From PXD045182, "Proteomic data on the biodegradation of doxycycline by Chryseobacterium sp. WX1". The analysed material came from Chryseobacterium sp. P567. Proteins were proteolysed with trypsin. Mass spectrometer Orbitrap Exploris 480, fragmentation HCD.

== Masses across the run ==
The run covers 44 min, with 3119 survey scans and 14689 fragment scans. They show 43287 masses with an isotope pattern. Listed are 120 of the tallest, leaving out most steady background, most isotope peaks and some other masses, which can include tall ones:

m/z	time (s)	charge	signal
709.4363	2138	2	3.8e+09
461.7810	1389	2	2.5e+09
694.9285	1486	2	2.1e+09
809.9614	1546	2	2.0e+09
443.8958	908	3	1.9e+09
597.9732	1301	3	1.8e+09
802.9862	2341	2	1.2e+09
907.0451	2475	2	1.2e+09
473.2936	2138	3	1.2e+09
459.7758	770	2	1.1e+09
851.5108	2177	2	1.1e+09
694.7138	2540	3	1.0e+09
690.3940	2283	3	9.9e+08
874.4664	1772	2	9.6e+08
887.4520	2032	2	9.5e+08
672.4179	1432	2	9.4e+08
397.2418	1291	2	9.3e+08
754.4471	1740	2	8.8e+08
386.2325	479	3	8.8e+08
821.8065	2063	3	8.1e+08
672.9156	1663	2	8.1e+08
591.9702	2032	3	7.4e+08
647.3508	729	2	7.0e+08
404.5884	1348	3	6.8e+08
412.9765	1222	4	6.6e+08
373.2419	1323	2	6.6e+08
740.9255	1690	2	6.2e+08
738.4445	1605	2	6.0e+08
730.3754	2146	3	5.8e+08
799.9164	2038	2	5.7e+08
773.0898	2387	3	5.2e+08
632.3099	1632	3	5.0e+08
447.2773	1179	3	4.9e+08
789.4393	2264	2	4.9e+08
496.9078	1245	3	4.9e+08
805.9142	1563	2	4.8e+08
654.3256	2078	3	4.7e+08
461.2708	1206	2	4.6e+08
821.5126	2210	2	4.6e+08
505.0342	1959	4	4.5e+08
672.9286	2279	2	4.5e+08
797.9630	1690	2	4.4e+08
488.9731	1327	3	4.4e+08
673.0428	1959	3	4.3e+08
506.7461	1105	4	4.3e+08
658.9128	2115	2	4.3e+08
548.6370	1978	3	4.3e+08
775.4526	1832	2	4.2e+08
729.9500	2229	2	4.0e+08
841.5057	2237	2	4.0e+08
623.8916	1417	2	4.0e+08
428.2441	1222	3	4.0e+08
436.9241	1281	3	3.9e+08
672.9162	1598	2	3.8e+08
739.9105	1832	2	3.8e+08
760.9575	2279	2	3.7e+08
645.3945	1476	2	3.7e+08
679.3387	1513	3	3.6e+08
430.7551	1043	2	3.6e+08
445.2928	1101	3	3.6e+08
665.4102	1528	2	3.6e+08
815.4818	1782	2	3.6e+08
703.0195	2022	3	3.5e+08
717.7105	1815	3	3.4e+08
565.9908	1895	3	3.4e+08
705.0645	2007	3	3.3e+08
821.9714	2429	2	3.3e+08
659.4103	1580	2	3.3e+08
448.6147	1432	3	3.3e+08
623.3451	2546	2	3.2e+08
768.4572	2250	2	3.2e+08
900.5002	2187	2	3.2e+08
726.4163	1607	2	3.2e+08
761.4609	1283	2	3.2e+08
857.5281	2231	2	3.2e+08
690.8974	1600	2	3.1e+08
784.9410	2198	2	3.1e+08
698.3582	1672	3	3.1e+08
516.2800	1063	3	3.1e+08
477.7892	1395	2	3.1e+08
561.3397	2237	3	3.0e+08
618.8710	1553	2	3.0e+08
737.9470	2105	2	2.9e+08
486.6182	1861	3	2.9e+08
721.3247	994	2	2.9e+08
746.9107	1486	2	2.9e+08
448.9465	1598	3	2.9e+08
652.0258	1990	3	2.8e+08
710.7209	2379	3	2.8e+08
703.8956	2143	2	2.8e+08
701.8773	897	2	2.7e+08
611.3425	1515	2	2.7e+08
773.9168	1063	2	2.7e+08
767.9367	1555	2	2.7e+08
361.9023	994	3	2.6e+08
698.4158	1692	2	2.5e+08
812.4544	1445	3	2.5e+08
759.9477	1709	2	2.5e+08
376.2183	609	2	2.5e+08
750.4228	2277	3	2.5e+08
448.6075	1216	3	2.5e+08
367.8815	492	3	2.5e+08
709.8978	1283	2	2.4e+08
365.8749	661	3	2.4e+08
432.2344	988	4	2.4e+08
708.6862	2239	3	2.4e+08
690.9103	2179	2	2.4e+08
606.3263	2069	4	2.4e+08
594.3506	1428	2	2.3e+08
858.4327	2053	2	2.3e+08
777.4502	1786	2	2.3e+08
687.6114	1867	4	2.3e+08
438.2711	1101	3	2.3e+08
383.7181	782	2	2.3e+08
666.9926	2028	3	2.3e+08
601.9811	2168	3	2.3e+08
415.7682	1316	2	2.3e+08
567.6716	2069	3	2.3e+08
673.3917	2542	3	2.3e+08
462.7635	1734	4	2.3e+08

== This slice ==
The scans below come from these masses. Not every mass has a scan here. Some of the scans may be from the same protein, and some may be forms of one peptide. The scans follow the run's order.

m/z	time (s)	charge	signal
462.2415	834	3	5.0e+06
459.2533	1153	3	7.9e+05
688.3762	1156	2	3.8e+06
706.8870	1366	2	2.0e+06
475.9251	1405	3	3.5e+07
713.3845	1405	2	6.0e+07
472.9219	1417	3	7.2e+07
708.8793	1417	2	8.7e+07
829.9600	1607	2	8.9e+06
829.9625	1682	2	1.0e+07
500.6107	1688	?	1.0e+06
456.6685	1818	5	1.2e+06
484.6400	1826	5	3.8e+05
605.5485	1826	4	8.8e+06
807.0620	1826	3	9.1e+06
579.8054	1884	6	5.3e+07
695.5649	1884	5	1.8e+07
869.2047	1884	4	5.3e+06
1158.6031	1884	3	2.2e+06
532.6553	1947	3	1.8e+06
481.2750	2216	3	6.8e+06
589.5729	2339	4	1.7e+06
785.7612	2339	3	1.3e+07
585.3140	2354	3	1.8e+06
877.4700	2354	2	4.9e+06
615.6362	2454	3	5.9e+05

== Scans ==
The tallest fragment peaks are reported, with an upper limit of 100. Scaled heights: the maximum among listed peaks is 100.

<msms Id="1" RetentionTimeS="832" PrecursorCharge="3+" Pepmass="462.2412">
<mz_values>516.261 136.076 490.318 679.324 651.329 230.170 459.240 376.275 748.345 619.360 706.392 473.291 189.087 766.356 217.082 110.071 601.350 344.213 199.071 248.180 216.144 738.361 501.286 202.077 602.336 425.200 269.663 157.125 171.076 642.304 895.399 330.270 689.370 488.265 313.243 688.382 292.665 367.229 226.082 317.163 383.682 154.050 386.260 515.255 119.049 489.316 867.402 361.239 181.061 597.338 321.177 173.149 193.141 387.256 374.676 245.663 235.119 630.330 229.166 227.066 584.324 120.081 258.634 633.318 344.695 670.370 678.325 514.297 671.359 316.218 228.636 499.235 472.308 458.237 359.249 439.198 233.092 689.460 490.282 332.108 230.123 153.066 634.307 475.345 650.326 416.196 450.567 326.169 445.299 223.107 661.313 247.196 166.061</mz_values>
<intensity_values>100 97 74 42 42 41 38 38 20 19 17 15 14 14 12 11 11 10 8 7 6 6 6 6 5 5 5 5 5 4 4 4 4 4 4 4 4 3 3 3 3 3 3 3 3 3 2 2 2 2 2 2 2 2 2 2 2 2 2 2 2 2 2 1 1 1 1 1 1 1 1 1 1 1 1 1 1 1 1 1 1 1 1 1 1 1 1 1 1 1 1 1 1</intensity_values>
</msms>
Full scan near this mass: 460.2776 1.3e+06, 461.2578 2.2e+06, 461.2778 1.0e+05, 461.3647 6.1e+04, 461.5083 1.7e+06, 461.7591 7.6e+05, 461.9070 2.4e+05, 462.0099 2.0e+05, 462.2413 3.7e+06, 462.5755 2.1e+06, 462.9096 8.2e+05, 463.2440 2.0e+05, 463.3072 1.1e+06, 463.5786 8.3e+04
Candidates: {"[TMT6plex]-NN[Deamidated]GYSENK[TMT6plex]": "98%"}
Annotated peaks: 516.261: b3 | 136.076: immonium Y | 490.318: y2 | 679.324: b4 | 651.329: a4 | 230.170: whole tag | 459.240: b2 | 376.275: y1 | 748.345: b5-H2O | 619.360: y3 | 706.392: y4 | 473.291: y2-NH3 | 189.087: int. SE-CO | 766.356: b5 | 217.082: int. SE | 601.350: y3-H2O | 344.213: b1 | 199.071: int. SE-H2O | 738.361: a5 | 602.336: y3-NH3 | 895.399: b6 | 689.370: y4-NH3 | 488.265: a3 | 688.382: y4-H2O | 867.402: a6 | 245.663: y2++ | 344.695: y4-H2O++ | 316.218: a1 | 499.235: b3-NH3 | 472.308: y2-H2O | 359.249: y1-NH3 | 661.313: b4-H2O

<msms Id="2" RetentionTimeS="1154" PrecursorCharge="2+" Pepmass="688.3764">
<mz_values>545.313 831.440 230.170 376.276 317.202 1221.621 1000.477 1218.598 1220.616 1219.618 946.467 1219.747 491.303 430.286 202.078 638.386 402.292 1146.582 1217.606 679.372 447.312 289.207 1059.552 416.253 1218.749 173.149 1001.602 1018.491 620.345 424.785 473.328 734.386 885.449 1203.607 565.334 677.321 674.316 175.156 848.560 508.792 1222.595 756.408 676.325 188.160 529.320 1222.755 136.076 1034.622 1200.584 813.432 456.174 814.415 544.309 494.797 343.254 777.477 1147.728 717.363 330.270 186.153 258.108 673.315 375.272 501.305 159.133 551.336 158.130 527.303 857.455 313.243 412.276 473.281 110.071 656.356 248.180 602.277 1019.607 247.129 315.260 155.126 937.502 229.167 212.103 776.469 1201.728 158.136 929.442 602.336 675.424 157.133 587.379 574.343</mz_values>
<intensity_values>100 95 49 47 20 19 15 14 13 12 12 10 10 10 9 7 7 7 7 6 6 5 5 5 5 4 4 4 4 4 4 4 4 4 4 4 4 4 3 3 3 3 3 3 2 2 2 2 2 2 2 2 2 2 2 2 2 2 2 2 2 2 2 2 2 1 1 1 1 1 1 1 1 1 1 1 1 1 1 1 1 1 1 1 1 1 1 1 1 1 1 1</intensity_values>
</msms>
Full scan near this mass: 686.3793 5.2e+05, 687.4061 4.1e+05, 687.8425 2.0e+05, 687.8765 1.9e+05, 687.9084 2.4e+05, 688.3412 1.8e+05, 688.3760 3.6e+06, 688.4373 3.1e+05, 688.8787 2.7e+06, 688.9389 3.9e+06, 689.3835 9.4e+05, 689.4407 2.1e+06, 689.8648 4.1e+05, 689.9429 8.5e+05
Candidates: {"[TMT6plex]-SIDPNEDK[TMT6plex]": "99%"}
Annotated peaks: 545.313: b3 | 831.440: y5 | 230.170: whole tag | 376.276: y1 | 317.202: b1 | 1000.477: b7 | 946.467: y6 | 491.303: y2 | 430.286: b2 | 402.292: a2 | 679.372: p-H2O++ | 289.207: a1 | 1059.552: y7 | 620.345: y3 | 734.386: y4 | 885.449: b6 | 756.408: b5 | 813.432: y5-H2O | 456.174: int. DPNE | 814.415: y5-NH3 | 717.363: y4-NH3 | 527.303: b3-H2O | 857.455: a6 | 412.276: b2-H2O | 212.103: int. PN | 929.442: y6-NH3 | 602.336: y3-H2O

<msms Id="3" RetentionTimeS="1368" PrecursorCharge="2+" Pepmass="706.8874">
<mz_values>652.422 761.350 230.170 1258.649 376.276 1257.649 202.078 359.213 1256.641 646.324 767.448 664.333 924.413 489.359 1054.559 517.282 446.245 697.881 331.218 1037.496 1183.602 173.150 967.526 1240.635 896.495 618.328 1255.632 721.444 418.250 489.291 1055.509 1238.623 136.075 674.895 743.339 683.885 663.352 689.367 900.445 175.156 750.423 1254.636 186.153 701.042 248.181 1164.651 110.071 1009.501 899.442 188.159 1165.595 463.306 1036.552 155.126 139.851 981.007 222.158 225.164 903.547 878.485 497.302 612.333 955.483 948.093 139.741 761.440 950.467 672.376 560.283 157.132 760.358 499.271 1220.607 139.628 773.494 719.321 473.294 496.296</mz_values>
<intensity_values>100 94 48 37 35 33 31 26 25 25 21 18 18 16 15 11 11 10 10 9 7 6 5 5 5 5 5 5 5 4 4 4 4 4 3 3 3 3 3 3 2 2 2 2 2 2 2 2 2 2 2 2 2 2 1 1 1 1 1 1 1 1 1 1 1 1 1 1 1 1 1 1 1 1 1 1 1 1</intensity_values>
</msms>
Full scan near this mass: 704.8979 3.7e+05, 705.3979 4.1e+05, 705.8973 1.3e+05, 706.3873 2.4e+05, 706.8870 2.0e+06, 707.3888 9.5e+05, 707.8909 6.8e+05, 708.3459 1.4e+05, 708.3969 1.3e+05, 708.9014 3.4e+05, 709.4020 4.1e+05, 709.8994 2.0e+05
Candidates: {"[TMT6plex]-ESAEN[Deamidated]YLK[TMT6plex]": "99%"}
Annotated peaks: 652.422: y3 | 761.350: b5 | 230.170: whole tag | 376.276: y1 | 359.213: b1 | 646.324: b4 | 767.448: y4 | 924.413: b6 | 489.359: y2 | 1054.559: y7 | 517.282: b3 | 446.245: b2 | 697.881: p-H2O++ | 331.218: a1 | 1037.496: b7 | 967.526: y6 | 896.495: y5 | 618.328: a4 | 418.250: a2 | 489.291: a3 | 136.075: immonium Y | 743.339: b5-H2O | 750.423: y4-NH3 | 1009.501: a7 | 1036.552: y7-H2O | 878.485: y5-H2O | 499.271: b3-H2O

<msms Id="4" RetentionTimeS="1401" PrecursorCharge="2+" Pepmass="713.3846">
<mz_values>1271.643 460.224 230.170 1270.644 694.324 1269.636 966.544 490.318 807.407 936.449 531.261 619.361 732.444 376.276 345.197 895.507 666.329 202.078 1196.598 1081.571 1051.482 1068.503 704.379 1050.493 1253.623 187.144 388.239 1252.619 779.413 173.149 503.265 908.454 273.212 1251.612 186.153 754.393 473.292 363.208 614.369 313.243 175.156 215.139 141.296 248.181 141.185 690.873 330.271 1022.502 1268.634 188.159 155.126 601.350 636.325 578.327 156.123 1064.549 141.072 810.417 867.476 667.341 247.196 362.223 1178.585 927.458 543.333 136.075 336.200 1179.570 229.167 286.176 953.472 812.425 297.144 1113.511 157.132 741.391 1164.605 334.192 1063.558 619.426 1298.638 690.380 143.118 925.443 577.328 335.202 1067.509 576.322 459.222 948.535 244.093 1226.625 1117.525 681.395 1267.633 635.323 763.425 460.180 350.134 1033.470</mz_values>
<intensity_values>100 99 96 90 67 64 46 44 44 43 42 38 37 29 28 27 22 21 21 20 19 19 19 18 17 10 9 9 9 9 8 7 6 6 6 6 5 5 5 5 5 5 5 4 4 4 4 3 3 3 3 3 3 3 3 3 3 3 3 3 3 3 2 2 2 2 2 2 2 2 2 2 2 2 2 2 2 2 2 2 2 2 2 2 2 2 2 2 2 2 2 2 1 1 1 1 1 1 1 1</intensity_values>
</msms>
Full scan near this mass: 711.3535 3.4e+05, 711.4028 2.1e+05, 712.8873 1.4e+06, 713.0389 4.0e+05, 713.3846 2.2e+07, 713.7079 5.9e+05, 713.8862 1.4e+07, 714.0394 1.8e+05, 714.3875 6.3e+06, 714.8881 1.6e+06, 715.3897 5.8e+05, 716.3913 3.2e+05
Candidates: {"[TMT6plex]-DDAYLENK[TMT6plex]": "99%"}
Annotated peaks: 460.224: b2 | 230.170: whole tag | 694.324: b4 | 966.544: y6 | 490.318: y2 | 807.407: b5 | 936.449: b6 | 531.261: b3 | 619.361: y3 | 732.444: y4 | 376.276: y1 | 345.197: b1 | 895.507: y5 | 666.329: a4 | 1081.571: y7 | 704.379: p-H2O++ | 1050.493: b7 | 779.413: a5 | 503.265: a3 | 908.454: a6 | 473.292: y2-NH3 | 1022.502: a7 | 601.350: y3-H2O | 1064.549: y7-NH3 | 136.075: immonium Y | 1063.558: y7-H2O | 948.535: y6-H2O | 244.093: int. EN | 350.134: int. DAY | 1033.470: b7-NH3

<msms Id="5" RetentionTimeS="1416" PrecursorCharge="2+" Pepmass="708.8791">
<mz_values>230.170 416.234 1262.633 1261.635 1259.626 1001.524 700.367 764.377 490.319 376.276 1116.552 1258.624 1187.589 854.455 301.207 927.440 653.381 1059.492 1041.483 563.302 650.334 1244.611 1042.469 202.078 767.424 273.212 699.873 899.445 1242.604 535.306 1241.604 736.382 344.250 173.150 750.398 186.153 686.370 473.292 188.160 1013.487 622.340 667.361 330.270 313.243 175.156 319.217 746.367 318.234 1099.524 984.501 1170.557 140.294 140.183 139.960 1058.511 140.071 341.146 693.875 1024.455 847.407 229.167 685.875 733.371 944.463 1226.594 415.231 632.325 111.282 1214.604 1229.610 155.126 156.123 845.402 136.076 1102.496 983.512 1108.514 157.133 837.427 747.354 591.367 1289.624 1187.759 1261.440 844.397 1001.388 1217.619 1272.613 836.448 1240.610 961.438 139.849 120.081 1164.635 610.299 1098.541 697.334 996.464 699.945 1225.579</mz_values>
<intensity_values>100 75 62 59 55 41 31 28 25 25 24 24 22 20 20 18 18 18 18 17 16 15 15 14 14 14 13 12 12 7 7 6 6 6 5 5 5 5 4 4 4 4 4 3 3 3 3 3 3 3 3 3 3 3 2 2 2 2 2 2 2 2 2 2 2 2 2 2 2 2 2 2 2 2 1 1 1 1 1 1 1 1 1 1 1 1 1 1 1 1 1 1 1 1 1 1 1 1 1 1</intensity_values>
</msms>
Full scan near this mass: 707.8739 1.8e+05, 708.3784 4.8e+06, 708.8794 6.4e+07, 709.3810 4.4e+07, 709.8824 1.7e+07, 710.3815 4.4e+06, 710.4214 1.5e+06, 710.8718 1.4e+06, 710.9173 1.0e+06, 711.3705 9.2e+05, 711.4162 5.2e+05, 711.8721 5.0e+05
Candidates: {"[TMT6plex]-ADFSNYNK[TMT6plex]": "99%"}
Annotated peaks: 230.170: whole tag | 416.234: b2 | 1001.524: y6 | 700.367: p-NH3++ | 764.377: b5 | 490.319: y2 | 376.276: y1 | 1116.552: y7 | 854.455: y5 | 301.207: b1 | 927.440: b6 | 653.381: y3 | 1041.483: b7 | 563.302: b3 | 650.334: b4 | 767.424: y4 | 273.212: a1 | 699.873: p-H2O++ | 899.445: a6 | 535.306: a3 | 736.382: a5 | 750.398: y4-NH3 | 473.292: y2-NH3 | 1013.487: a7 | 622.340: a4 | 746.367: b5-H2O | 1099.524: y7-NH3 | 984.501: y6-NH3 | 1024.455: b7-NH3 | 632.325: b4-H2O | 136.076: immonium Y | 983.512: y6-H2O | 837.427: y5-NH3 | 747.354: b5-NH3 | 836.448: y5-H2O | 120.081: immonium F | 1098.541: y7-H2O

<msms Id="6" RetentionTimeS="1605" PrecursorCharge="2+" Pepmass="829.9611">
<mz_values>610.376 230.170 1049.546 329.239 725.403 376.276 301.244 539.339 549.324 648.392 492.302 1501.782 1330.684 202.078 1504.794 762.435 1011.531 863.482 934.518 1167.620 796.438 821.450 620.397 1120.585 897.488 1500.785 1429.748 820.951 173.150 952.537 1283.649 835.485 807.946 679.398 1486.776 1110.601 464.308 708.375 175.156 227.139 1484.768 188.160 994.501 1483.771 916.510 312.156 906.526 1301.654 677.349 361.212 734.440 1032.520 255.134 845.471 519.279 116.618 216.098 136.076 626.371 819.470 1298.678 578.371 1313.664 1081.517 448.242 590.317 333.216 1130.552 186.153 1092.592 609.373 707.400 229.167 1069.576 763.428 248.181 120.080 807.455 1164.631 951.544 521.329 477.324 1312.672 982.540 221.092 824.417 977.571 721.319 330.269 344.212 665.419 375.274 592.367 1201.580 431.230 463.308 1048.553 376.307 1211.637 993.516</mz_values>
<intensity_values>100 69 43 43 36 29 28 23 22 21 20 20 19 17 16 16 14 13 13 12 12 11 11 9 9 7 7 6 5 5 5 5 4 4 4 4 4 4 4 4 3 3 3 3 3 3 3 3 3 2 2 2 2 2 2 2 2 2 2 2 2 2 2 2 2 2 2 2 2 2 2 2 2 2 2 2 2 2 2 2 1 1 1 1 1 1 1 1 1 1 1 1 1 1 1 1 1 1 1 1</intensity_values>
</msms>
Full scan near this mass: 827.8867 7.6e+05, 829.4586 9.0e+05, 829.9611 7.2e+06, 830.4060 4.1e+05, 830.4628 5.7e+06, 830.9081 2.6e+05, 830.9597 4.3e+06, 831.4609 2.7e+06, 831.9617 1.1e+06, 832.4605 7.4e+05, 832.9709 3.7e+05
Candidates: {"[TMT6plex]-VYGVNTAN[Deamidated]AYK[TMT6plex]": "99%"}
Annotated peaks: 610.376: y3 | 230.170: whole tag | 1049.546: b8 | 329.239: b1 | 725.403: y4 | 376.276: y1 | 301.244: a1 | 539.339: y2 | 549.324: b3 | 648.392: b4 | 492.302: b2 | 1330.684: y10 | 762.435: b5 | 1011.531: y7 | 863.482: b6 | 934.518: b7 | 1167.620: y9 | 796.438: y5 | 821.450: p-NH3++ | 620.397: a4 | 1120.585: b9 | 897.488: y6 | 820.951: p-H2O++ | 1283.649: b10 | 835.485: a6 | 1110.601: y8 | 464.308: a2 | 708.375: y4-NH3 | 994.501: y7-NH3 | 916.510: b7-H2O | 906.526: a7 | 734.440: a5 | 1032.520: b8-NH3 | 845.471: b6-H2O | 216.098: int. NT | 136.076: immonium Y | 1313.664: y10-NH3 | 1092.592: y8-H2O | 521.329: a3 | 1312.672: y10-H2O | 221.092: int. YG | 592.367: y3-H2O | 993.516: y7-H2O

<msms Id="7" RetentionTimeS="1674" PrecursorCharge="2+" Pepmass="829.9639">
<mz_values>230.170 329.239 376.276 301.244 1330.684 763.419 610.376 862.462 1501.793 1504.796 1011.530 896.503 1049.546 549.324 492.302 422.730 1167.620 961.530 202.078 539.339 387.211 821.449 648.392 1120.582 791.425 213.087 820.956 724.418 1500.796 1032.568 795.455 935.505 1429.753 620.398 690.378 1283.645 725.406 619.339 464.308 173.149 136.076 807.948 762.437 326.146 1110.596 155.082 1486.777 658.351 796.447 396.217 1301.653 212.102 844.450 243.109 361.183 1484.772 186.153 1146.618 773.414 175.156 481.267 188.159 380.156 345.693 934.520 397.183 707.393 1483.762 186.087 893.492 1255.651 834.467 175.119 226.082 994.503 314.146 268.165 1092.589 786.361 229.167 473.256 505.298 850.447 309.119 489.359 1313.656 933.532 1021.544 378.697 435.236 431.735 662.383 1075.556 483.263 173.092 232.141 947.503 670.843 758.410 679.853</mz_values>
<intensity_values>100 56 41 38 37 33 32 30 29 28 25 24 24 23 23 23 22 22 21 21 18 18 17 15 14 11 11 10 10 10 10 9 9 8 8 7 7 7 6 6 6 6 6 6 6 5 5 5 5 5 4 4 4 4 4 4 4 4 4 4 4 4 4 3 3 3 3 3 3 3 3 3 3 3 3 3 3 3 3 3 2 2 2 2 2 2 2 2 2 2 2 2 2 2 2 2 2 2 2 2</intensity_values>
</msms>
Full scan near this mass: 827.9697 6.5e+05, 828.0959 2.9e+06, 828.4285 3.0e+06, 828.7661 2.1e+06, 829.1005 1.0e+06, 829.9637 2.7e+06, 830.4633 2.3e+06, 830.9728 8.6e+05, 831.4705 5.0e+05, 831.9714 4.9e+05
Same precursor as scan 6. A modification may sit on another residue here, which would move the fragments between the two sites. Recurring here: that scan's b10, y1, y2, y3, y7, y8, y9 and y10.
Candidates: {"[TMT6plex]-VYGVN[Deamidated]TANAYK[TMT6plex]": "99%"}
Annotated peaks: 230.170: whole tag | 329.239: b1 | 376.276: y1 | 301.244: a1 | 1330.684: y10 | 763.419: b5 | 610.376: y3 | 1011.530: y7 | 896.503: y6 | 1049.546: b8 | 549.324: b3 | 492.302: b2 | 1167.620: y9 | 539.339: y2 | 821.449: p-NH3++ | 648.392: b4 | 1120.582: b9 | 820.956: p-H2O++ | 724.418: y4 | 795.455: y5 | 935.505: b7 | 620.398: a4 | 1283.645: b10 | 464.308: a2 | 136.076: immonium Y | 1110.596: y8 | 155.082: int. TA-H2O | 707.393: y4-NH3 | 186.087: int. AN | 1255.651: a10 | 994.503: y7-NH3 | 1092.589: y8-H2O | 1313.656: y10-NH3 | 173.092: int. TA

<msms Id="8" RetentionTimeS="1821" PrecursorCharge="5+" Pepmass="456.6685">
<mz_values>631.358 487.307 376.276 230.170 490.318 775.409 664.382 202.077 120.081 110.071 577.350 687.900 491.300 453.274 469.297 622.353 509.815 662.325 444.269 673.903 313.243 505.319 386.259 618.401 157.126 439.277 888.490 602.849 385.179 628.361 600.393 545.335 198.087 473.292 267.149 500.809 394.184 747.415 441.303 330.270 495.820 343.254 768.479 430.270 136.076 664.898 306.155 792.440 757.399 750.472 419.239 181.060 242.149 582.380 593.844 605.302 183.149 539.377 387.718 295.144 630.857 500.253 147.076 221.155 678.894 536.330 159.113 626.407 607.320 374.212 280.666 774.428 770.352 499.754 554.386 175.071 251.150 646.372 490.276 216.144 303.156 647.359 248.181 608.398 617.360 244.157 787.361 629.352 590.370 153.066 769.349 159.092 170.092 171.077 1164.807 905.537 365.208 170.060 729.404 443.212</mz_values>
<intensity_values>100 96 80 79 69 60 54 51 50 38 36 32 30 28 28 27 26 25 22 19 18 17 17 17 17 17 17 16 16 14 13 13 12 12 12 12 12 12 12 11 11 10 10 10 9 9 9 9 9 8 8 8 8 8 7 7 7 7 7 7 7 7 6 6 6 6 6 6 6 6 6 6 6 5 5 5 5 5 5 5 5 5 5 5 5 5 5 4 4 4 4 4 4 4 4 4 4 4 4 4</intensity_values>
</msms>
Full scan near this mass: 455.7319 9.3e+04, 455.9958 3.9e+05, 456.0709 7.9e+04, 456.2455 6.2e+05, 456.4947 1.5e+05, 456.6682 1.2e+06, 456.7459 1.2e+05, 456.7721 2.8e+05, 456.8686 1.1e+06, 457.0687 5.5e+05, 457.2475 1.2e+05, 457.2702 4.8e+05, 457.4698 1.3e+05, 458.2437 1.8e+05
Candidates: {"EK[TMT6plex]LPAHLADGLIQSSNK[TMT6plex]": "99%"}
Annotated peaks: 631.358: b10++ | 487.307: b2 | 376.276: y1 | 230.170: whole tag | 490.318: y2 | 775.409: y5-NH3 | 664.382: y4 | 110.071: immonium H | 577.350: y3 | 687.900: b11++ | 453.274: b6++ | 469.297: b2-H2O | 622.353: b10-H2O++ | 509.815: b7++ | 444.269: b6-H2O++ | 888.490: y6-NH3 | 602.849: b9++ | 600.393: b3 | 545.335: b8++ | 473.292: y2-NH3 | 500.809: b7-H2O++ | 747.415: y12-H2O++ | 768.479: b5 | 306.155: int. PAH | 792.440: y5 | 750.472: b5-H2O | 419.239: int. LPAH | 242.149: int. IQ | 582.380: b3-H2O | 593.844: b9-H2O++ | 605.302: int. PAHLAD | 387.718: y5-H2O++ | 147.076: int. SS-CO | 678.894: b11-H2O++ | 536.330: b8-H2O++ | 280.666: y3-NH3++ | 774.428: y5-H2O | 175.071: int. SS | 251.150: int. HL | 646.372: y4-H2O | 490.276: int. PAHLA | 647.359: y4-NH3 | 244.157: b2++ | 905.537: b6

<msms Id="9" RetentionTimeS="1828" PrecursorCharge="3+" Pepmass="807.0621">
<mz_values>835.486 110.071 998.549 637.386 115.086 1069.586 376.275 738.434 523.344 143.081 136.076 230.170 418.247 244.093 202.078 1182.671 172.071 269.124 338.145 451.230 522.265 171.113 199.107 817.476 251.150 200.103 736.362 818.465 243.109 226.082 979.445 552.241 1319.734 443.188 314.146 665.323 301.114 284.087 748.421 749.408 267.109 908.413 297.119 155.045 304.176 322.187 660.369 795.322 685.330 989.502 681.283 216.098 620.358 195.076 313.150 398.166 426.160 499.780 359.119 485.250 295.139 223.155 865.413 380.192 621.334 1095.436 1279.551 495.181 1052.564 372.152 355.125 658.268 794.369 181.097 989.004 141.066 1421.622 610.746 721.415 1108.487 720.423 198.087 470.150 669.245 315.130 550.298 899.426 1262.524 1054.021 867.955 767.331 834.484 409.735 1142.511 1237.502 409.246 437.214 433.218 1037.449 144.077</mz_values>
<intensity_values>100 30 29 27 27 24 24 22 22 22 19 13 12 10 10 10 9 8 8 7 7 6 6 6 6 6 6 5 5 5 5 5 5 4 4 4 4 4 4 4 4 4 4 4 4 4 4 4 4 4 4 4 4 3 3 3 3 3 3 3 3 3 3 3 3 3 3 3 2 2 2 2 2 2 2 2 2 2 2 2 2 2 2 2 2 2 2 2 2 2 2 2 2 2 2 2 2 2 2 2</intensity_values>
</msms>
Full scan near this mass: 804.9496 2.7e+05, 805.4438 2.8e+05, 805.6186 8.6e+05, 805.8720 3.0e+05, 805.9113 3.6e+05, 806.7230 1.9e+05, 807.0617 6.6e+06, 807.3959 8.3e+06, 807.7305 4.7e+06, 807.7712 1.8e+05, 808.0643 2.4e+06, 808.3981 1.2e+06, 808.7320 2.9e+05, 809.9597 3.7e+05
Candidates: {"AAGNENEDVAEHLAYPTNFK[TMT6plex]": "99%"}
Annotated peaks: 835.486: y5 | 110.071: immonium H | 998.549: y6 | 637.386: y3 | 115.086: a2 | 1069.586: y7 | 376.275: y1 | 738.434: y4 | 523.344: y2 | 143.081: b2 | 136.076: immonium Y | 230.170: whole tag | 418.247: y5++ | 244.093: int. NE | 1182.671: y8 | 172.071: int. GN | 338.145: int. AEH | 451.230: int. AEHL | 171.113: int. VA | 199.107: int. PT | 817.476: y5-H2O | 251.150: int. HL | 200.103: b3 | 818.465: y5-NH3 | 243.109: int. AGN | 226.082: int. NE-H2O | 1319.734: y9 | 443.188: b5 | 314.146: b4 | 301.114: int. GNE | 267.109: int. EH | 297.119: b4-NH3 | 322.187: int. HLA | 660.369: y9++ | 989.502: y15++ 13C | 216.098: int. TN | 620.358: y3-NH3 | 313.150: int. PTN | 426.160: b5-NH3 | 499.780: y6++ | 359.119: int. NED | 485.250: int. HLAY | 295.139: int. PTN-H2O | 223.155: int. HL-CO | 380.192: int. EHL | 1052.564: y7-NH3 | 372.152: int. AGNE | 181.097: int. PT-H2O | 989.004: y15++ | 1421.622: b14 | 610.746: b12-NH3++ | 720.423: y4-H2O | 198.087: int. TN-H2O | 669.245: b7-NH3 | 409.735: y5-NH3++ | 1237.502: b12 | 409.246: y5-H2O++ | 437.214: int. VAEH | 144.077: int. GN-CO

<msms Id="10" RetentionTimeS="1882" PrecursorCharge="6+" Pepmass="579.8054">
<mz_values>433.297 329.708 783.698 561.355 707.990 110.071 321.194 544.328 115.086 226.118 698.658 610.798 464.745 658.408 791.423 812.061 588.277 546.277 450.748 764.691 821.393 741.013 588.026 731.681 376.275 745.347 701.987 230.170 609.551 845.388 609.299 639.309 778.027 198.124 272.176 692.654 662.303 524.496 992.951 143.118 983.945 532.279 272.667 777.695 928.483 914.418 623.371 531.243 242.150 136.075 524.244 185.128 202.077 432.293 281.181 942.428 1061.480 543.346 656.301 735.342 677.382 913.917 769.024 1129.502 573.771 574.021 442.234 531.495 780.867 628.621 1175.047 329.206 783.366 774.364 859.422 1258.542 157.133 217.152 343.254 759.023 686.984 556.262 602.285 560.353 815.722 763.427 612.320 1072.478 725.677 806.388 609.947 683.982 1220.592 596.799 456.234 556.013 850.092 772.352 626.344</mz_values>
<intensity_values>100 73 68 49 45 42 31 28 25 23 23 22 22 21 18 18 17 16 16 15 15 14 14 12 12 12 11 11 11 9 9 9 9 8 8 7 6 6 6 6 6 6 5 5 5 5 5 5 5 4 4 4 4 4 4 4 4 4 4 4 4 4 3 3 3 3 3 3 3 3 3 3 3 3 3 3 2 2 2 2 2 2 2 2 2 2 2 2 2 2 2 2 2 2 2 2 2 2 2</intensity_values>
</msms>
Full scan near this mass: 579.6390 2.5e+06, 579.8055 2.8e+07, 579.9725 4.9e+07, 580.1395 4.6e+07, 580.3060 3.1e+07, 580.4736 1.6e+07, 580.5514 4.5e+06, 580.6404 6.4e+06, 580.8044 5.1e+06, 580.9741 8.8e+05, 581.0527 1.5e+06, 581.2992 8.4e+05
Candidates: {"[TMT6plex]-IYGNNHYEGPDAEHGTHVAGIIAGLPQGK[TMT6plex]": "99%"}
Annotated peaks: 433.297: y2 | 329.708: y4++ | 783.698: b20+++ | 561.355: y3 | 707.990: b17+++ | 110.071: immonium H | 321.194: y4-NH3++ | 544.328: y3-NH3 | 226.118: int. PQ | 610.798: b8++ | 464.745: b6++ | 658.408: y4 | 791.423: b5 | 546.277: b7++ | 764.691: b19+++ | 821.393: b21+++ | 741.013: b18+++ | 376.275: y1 | 745.347: b11++ | 230.170: whole tag | 845.388: b13++ | 639.309: b9++ | 198.124: int. PQ-CO | 662.303: b16+++ | 992.951: b16++ | 983.945: b16-H2O++ | 272.667: y3-NH3++ | 928.483: b6 | 914.418: b14++ 13C | 242.150: int. AGI | 136.075: immonium Y | 185.128: int. IA | 281.181: y3++ | 942.428: b15++ | 1061.480: b17++ | 543.346: y3-H2O | 677.382: b4 | 913.917: b14++ | 780.867: b12++ | 628.621: b15+++ | 1175.047: b20++ | 157.133: int. IA-CO | 217.152: y2++ | 343.254: b1 | 602.285: b8-NH3++ | 763.427: a5 | 1220.592: b8 | 456.234: b6-NH3++ | 772.352: b12-NH3++

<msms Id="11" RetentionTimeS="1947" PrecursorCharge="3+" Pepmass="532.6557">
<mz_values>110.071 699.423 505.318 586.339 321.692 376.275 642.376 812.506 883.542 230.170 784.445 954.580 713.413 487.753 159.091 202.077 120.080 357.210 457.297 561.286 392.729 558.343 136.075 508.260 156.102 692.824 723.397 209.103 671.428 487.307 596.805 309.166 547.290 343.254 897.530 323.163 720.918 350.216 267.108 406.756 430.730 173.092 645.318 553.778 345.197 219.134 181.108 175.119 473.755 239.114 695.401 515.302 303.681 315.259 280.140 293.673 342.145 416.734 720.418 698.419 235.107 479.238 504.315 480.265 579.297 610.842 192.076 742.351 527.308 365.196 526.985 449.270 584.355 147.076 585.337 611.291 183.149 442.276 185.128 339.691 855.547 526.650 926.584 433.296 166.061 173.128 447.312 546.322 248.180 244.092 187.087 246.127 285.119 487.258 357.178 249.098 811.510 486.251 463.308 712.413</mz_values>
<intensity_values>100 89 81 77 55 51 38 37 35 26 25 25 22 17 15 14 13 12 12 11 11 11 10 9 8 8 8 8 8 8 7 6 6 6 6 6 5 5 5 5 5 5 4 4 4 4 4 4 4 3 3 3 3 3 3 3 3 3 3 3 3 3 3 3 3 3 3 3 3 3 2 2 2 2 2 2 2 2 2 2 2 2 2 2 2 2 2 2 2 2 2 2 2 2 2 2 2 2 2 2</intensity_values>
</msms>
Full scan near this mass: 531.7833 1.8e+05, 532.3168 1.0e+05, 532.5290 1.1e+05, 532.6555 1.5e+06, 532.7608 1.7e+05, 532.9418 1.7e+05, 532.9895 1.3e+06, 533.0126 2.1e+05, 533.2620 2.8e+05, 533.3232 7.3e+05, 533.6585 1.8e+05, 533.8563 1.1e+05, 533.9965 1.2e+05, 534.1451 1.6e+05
Candidates: {"[TMT6plex]-LNELLAAHEK[TMT6plex]": "50%", "[TMT6plex]-LNELIAAHEK[TMT6plex]": "50%"}
Annotated peaks (top candidate): 110.071: immonium H | 699.423: b4 | 505.318: y2 | 586.339: b3 | 321.692: y3++ | 376.275: y1 | 642.376: y3 | 812.506: b5 | 883.542: b6 | 230.170: whole tag | 784.445: y5 | 954.580: b7 | 713.413: y4 | 357.210: y4++ | 457.297: b2 | 392.729: y5++ | 558.343: a3 | 209.103: int. AH | 671.428: a4 | 487.307: y2-H2O | 343.254: b1 | 897.530: y6 | 267.108: int. HE | 181.108: int. AH-CO | 239.114: int. HE-CO | 695.401: y4-H2O | 315.259: a1 | 280.140: int. AAH | 610.842: b9++ | 526.985: p-NH3+++ | 449.270: y6++ | 185.128: int. LA | 855.547: a6 | 526.650: p-H2O+++ | 926.584: a7 | 546.322: b8++ | 244.092: int. NE | 357.178: int. NEL | 249.098: int. HE-H2O

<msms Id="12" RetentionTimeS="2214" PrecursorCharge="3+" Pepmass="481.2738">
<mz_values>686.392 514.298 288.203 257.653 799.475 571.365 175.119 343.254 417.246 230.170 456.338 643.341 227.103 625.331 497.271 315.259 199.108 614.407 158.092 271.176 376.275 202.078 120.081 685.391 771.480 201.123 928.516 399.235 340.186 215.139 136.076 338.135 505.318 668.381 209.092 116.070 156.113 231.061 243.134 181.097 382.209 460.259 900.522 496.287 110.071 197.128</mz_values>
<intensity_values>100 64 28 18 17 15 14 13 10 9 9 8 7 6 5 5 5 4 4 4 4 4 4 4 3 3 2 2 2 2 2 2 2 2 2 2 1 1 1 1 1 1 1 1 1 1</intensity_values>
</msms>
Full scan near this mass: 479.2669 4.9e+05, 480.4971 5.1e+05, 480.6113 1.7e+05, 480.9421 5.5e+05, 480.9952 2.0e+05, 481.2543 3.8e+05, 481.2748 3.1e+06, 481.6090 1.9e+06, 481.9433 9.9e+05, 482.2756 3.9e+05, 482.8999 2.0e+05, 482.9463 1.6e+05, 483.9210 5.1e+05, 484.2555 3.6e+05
Candidates: {"[TMT6plex]-IIDDLEPELR": "99%"}
Annotated peaks: 686.392: b4 | 514.298: y4 | 288.203: y2 | 257.653: y4++ | 799.475: b5 | 571.365: b3 | 175.119: y1 | 343.254: b1 | 417.246: y3 | 230.170: whole tag | 456.338: b2 | 643.341: y5 | 227.103: int. EP | 625.331: y5-H2O | 497.271: y4-NH3 | 315.259: a1 | 199.108: int. EP-CO | 158.092: y1-NH3 | 271.176: y2-NH3 | 771.480: a5 | 928.516: b6 | 399.235: y3-H2O | 340.186: int. LEP | 215.139: int. LE-CO | 668.381: b4-H2O | 209.092: int. EP-H2O | 231.061: int. DD | 243.134: int. LE | 900.522: a6 | 496.287: y4-H2O

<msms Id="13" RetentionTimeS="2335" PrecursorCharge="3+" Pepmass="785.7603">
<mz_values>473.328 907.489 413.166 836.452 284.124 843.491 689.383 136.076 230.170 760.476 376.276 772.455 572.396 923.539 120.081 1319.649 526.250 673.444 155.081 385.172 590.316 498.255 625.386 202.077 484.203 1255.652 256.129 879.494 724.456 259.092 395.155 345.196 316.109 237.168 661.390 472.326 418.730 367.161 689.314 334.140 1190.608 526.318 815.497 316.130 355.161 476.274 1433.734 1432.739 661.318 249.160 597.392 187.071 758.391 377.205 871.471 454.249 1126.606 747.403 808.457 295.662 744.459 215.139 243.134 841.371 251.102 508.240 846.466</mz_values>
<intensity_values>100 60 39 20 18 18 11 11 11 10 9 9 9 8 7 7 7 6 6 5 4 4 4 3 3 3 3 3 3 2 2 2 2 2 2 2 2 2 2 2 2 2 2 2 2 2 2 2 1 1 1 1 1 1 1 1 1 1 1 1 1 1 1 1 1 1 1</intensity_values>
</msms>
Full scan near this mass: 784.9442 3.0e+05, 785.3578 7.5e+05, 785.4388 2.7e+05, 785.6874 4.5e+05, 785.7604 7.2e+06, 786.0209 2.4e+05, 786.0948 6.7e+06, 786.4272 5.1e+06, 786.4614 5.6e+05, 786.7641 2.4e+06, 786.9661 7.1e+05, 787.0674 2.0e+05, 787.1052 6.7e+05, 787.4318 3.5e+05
Candidates: {"[TMT6plex]-M[Oxidation]VNVFAPGEEIYSTVPK[TMT6plex]": "99%"}
Annotated peaks: 473.328: y2 | 907.489: b6 | 413.166: int. PGEE | 836.452: b5 | 284.124: int. PGE | 843.491: b6-CH4SO | 689.383: b4 | 136.076: immonium Y | 230.170: whole tag | 760.476: y5 | 376.276: y1 | 772.455: b5-CH4SO | 572.396: y3 | 923.539: y6 | 120.081: immonium F | 1319.649: b10 | 526.250: int. PGEEI | 673.444: y4 | 155.081: int. PG | 590.316: b3 | 625.386: b4-CH4SO | 1255.652: b10-CH4SO | 879.494: a6 | 259.092: int. EE | 237.168: y2++ | 661.390: a4 | 689.314: int. PGEEIY | 1190.608: b9 | 526.318: b3-CH4SO | 355.161: int. APGE | 476.274: b2 | 1433.734: b11 13C | 1432.739: b11 | 187.071: int. GE | 377.205: b1 | 1126.606: b9-CH4SO | 808.457: a5 | 215.139: int. EI-CO | 243.134: int. EI | 251.102: int. YS

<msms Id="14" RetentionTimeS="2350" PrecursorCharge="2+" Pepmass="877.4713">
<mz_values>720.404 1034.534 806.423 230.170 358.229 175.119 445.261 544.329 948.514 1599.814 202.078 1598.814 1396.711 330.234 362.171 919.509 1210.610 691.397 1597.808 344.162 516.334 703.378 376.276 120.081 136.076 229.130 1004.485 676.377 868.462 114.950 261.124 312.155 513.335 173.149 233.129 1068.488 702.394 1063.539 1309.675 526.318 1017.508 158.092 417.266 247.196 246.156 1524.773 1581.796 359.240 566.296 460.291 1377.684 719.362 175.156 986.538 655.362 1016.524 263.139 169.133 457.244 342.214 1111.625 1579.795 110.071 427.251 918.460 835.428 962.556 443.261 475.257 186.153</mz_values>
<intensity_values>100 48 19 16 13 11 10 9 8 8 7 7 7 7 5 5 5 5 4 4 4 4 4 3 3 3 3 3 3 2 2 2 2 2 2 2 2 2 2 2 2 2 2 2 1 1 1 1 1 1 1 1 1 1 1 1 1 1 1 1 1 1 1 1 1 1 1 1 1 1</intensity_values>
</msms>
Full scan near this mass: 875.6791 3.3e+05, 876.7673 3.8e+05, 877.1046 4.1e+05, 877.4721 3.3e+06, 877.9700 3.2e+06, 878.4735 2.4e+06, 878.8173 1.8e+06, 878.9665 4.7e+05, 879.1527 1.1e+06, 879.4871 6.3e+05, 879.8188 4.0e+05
Candidates: {"[TMT6plex]-QSVFDLDPYTIAR": "99%"}
Annotated peaks: 720.404: y6 | 1034.534: b7 | 806.423: b5 | 230.170: whole tag | 358.229: b1 | 175.119: y1 | 445.261: b2 | 544.329: b3 | 948.514: y8 | 1396.711: y12 | 330.234: a1 | 362.171: int. VFD | 919.509: b6 | 1210.610: y10 | 691.397: b4 | 516.334: a3 | 703.378: y6-NH3 | 120.081: immonium F | 136.076: immonium Y | 229.130: y2-NH3 | 868.462: p-H2O++ | 261.124: int. PY | 233.129: int. PY-CO | 702.394: y6-H2O | 1063.539: y9 | 1309.675: y11 | 526.318: b3-H2O | 1017.508: b7-NH3 | 158.092: y1-NH3 | 417.266: a2 | 246.156: y2 | 359.240: y3 | 460.291: y4 | 1377.684: b10-H2O | 1016.524: b7-H2O | 342.214: y3-NH3 | 427.251: b2-H2O | 835.428: y7 | 443.261: y4-NH3 | 475.257: int. VFDL

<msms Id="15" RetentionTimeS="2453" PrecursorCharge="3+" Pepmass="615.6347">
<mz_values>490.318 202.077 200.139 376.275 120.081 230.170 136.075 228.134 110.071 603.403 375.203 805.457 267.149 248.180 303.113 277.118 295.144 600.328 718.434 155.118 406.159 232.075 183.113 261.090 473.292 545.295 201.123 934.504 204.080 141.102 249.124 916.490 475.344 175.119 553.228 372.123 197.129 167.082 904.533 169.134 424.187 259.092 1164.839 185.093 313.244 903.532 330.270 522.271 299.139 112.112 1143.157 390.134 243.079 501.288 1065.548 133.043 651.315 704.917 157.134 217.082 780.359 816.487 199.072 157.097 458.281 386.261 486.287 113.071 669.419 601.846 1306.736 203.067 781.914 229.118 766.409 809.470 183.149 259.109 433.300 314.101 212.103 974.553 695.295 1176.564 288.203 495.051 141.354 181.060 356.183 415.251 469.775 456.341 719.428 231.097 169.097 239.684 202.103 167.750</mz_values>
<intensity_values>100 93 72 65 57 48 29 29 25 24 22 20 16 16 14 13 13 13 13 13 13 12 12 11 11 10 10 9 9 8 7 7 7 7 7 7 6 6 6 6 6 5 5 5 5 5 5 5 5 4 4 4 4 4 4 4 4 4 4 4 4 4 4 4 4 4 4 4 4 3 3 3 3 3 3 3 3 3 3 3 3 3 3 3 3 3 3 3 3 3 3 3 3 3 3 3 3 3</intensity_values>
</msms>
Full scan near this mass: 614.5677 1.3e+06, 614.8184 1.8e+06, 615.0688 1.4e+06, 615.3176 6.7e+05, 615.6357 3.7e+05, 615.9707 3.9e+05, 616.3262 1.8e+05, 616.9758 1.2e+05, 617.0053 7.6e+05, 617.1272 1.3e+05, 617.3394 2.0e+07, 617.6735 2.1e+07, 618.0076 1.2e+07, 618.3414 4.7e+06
Candidates: {"NIFFEEMESDLNK[TMT6plex]": "65%", "NLFFEEMESDLNK[TMT6plex]": "30%"}
Annotated peaks (top candidate): 490.318: y2 | 200.139: a2 | 376.275: y1 | 120.081: immonium F | 230.170: whole tag | 228.134: b2 | 603.403: y3 | 375.203: b3 | 805.457: y5 | 267.149: int. FF-CO | 277.118: int. FE | 295.144: int. FF | 718.434: y4 | 406.159: int. FEE | 261.090: int. EM | 473.292: y2-NH3 | 201.123: int. DL-CO | 934.504: y6 | 249.124: int. FE-CO | 916.490: y6-H2O | 553.228: int. FFEE | 372.123: int. EEM-H2O | 424.187: int. FFE | 259.092: int. EE | 522.271: b4 | 390.134: int. EEM | 243.079: int. EM-H2O | 1065.548: y7 | 651.315: b5 | 217.082: int. ES | 780.359: b6 | 199.072: int. ES-H2O | 203.067: int. SD | 229.118: int. DL | 259.109: int. FE-H2O | 231.097: int. EE-CO

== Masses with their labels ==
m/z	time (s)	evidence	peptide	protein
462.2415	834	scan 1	[TMT6plex]-NN[Deamidated]GYSENK[TMT6plex]	IucA/IucC family siderophore biosynthesis protein (A0A411DMM2)
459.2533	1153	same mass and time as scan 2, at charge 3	[TMT6plex]-SIDPNEDK[TMT6plex]	Peptidase S8 (A0A411DQV9)
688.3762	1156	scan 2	[TMT6plex]-SIDPNEDK[TMT6plex]	Peptidase S8 (A0A411DQV9)
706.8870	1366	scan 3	[TMT6plex]-ESAEN[Deamidated]YLK[TMT6plex]	IucA/IucC family siderophore biosynthesis protein (A0A411DMM2)
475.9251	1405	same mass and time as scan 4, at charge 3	[TMT6plex]-DDAYLENK[TMT6plex]	IucA/IucC family siderophore biosynthesis protein (A0A411DMM2)
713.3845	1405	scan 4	[TMT6plex]-DDAYLENK[TMT6plex]	IucA/IucC family siderophore biosynthesis protein (A0A411DMM2)
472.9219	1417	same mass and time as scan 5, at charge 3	[TMT6plex]-ADFSNYNK[TMT6plex]	Peptidase S8 (A0A411DQV9)
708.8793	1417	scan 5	[TMT6plex]-ADFSNYNK[TMT6plex]	Peptidase S8 (A0A411DQV9)
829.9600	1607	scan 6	[TMT6plex]-VYGVNTAN[Deamidated]AYK[TMT6plex]	Peptidase S8 (A0A411DQV9)
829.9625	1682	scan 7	[TMT6plex]-VYGVN[Deamidated]TANAYK[TMT6plex]	Peptidase S8 (A0A411DQV9)
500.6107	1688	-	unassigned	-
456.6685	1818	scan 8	EK[TMT6plex]LPAHLADGLIQSSNK[TMT6plex]	IucA/IucC family siderophore biosynthesis protein (A0A411DMM2)
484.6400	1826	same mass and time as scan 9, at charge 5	AAGNENEDVAEHLAYPTNFK[TMT6plex]	Peptidase S8 (A0A411DQV9)
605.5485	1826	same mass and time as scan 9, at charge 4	AAGNENEDVAEHLAYPTNFK[TMT6plex]	Peptidase S8 (A0A411DQV9)
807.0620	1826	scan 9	AAGNENEDVAEHLAYPTNFK[TMT6plex]	Peptidase S8 (A0A411DQV9)
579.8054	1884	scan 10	[TMT6plex]-IYGNNHYEGPDAEHGTHVAGIIAGLPQGK[TMT6plex]	Peptidase S8 (A0A411DQV9)
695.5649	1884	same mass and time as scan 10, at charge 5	[TMT6plex]-IYGNNHYEGPDAEHGTHVAGIIAGLPQGK[TMT6plex]	Peptidase S8 (A0A411DQV9)
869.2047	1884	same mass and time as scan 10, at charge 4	[TMT6plex]-IYGNNHYEGPDAEHGTHVAGIIAGLPQGK[TMT6plex]	Peptidase S8 (A0A411DQV9)
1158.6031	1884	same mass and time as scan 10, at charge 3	[TMT6plex]-IYGNNHYEGPDAEHGTHVAGIIAGLPQGK[TMT6plex]	Peptidase S8 (A0A411DQV9)
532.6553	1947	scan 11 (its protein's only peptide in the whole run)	[TMT6plex]-LNELLAAHEK[TMT6plex] (I or L uncertain)	Low affinity iron permease family protein (A0A1Z3W7C6) (rests on one peptide)
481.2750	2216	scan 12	[TMT6plex]-IIDDLEPELR	Lysophospholipid acyltransferase family protein (A0A411DJ29)
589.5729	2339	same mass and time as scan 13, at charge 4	[TMT6plex]-M[Oxidation]VNVFAPGEEIYSTVPK[TMT6plex]	Peptidase S8 (A0A411DQV9)
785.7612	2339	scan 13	[TMT6plex]-M[Oxidation]VNVFAPGEEIYSTVPK[TMT6plex]	Peptidase S8 (A0A411DQV9)
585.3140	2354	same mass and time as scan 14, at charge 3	[TMT6plex]-QSVFDLDPYTIAR	IucA/IucC family siderophore biosynthesis protein (A0A411DMM2)
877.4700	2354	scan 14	[TMT6plex]-QSVFDLDPYTIAR	IucA/IucC family siderophore biosynthesis protein (A0A411DMM2)
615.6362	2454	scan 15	NIFFEEMESDLNK[TMT6plex] (I or L uncertain)	Lysophospholipid acyltransferase family protein (A0A411DJ29)

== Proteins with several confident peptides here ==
- Scans 1, 3, 4, 8 and 14: 5 peptides of IucA/IucC family siderophore biosynthesis protein (EU348_10535, A0A411DMM2, Chryseobacterium indologenes). These scans cover residues 102-114, 328-335, 373-380, 475-491 and 569-576 of its 603 residues.
- Scans 2, 5, 6, 7, 9, 10 and 13: 6 peptides of Peptidase S8 (EU348_16830, A0A411DQV9, Chryseobacterium indologenes). These scans cover residues 26-33, 48-58, 290-318, 394-413, 440-447 and 449-465 of its 560 residues.
- Scans 12 and 15: 2 peptides of Lysophospholipid acyltransferase family protein (EU348_03975, A0A411DJ29, Chryseobacterium indologenes). These scans cover residues 521-533 and 537-546 of its 613 residues.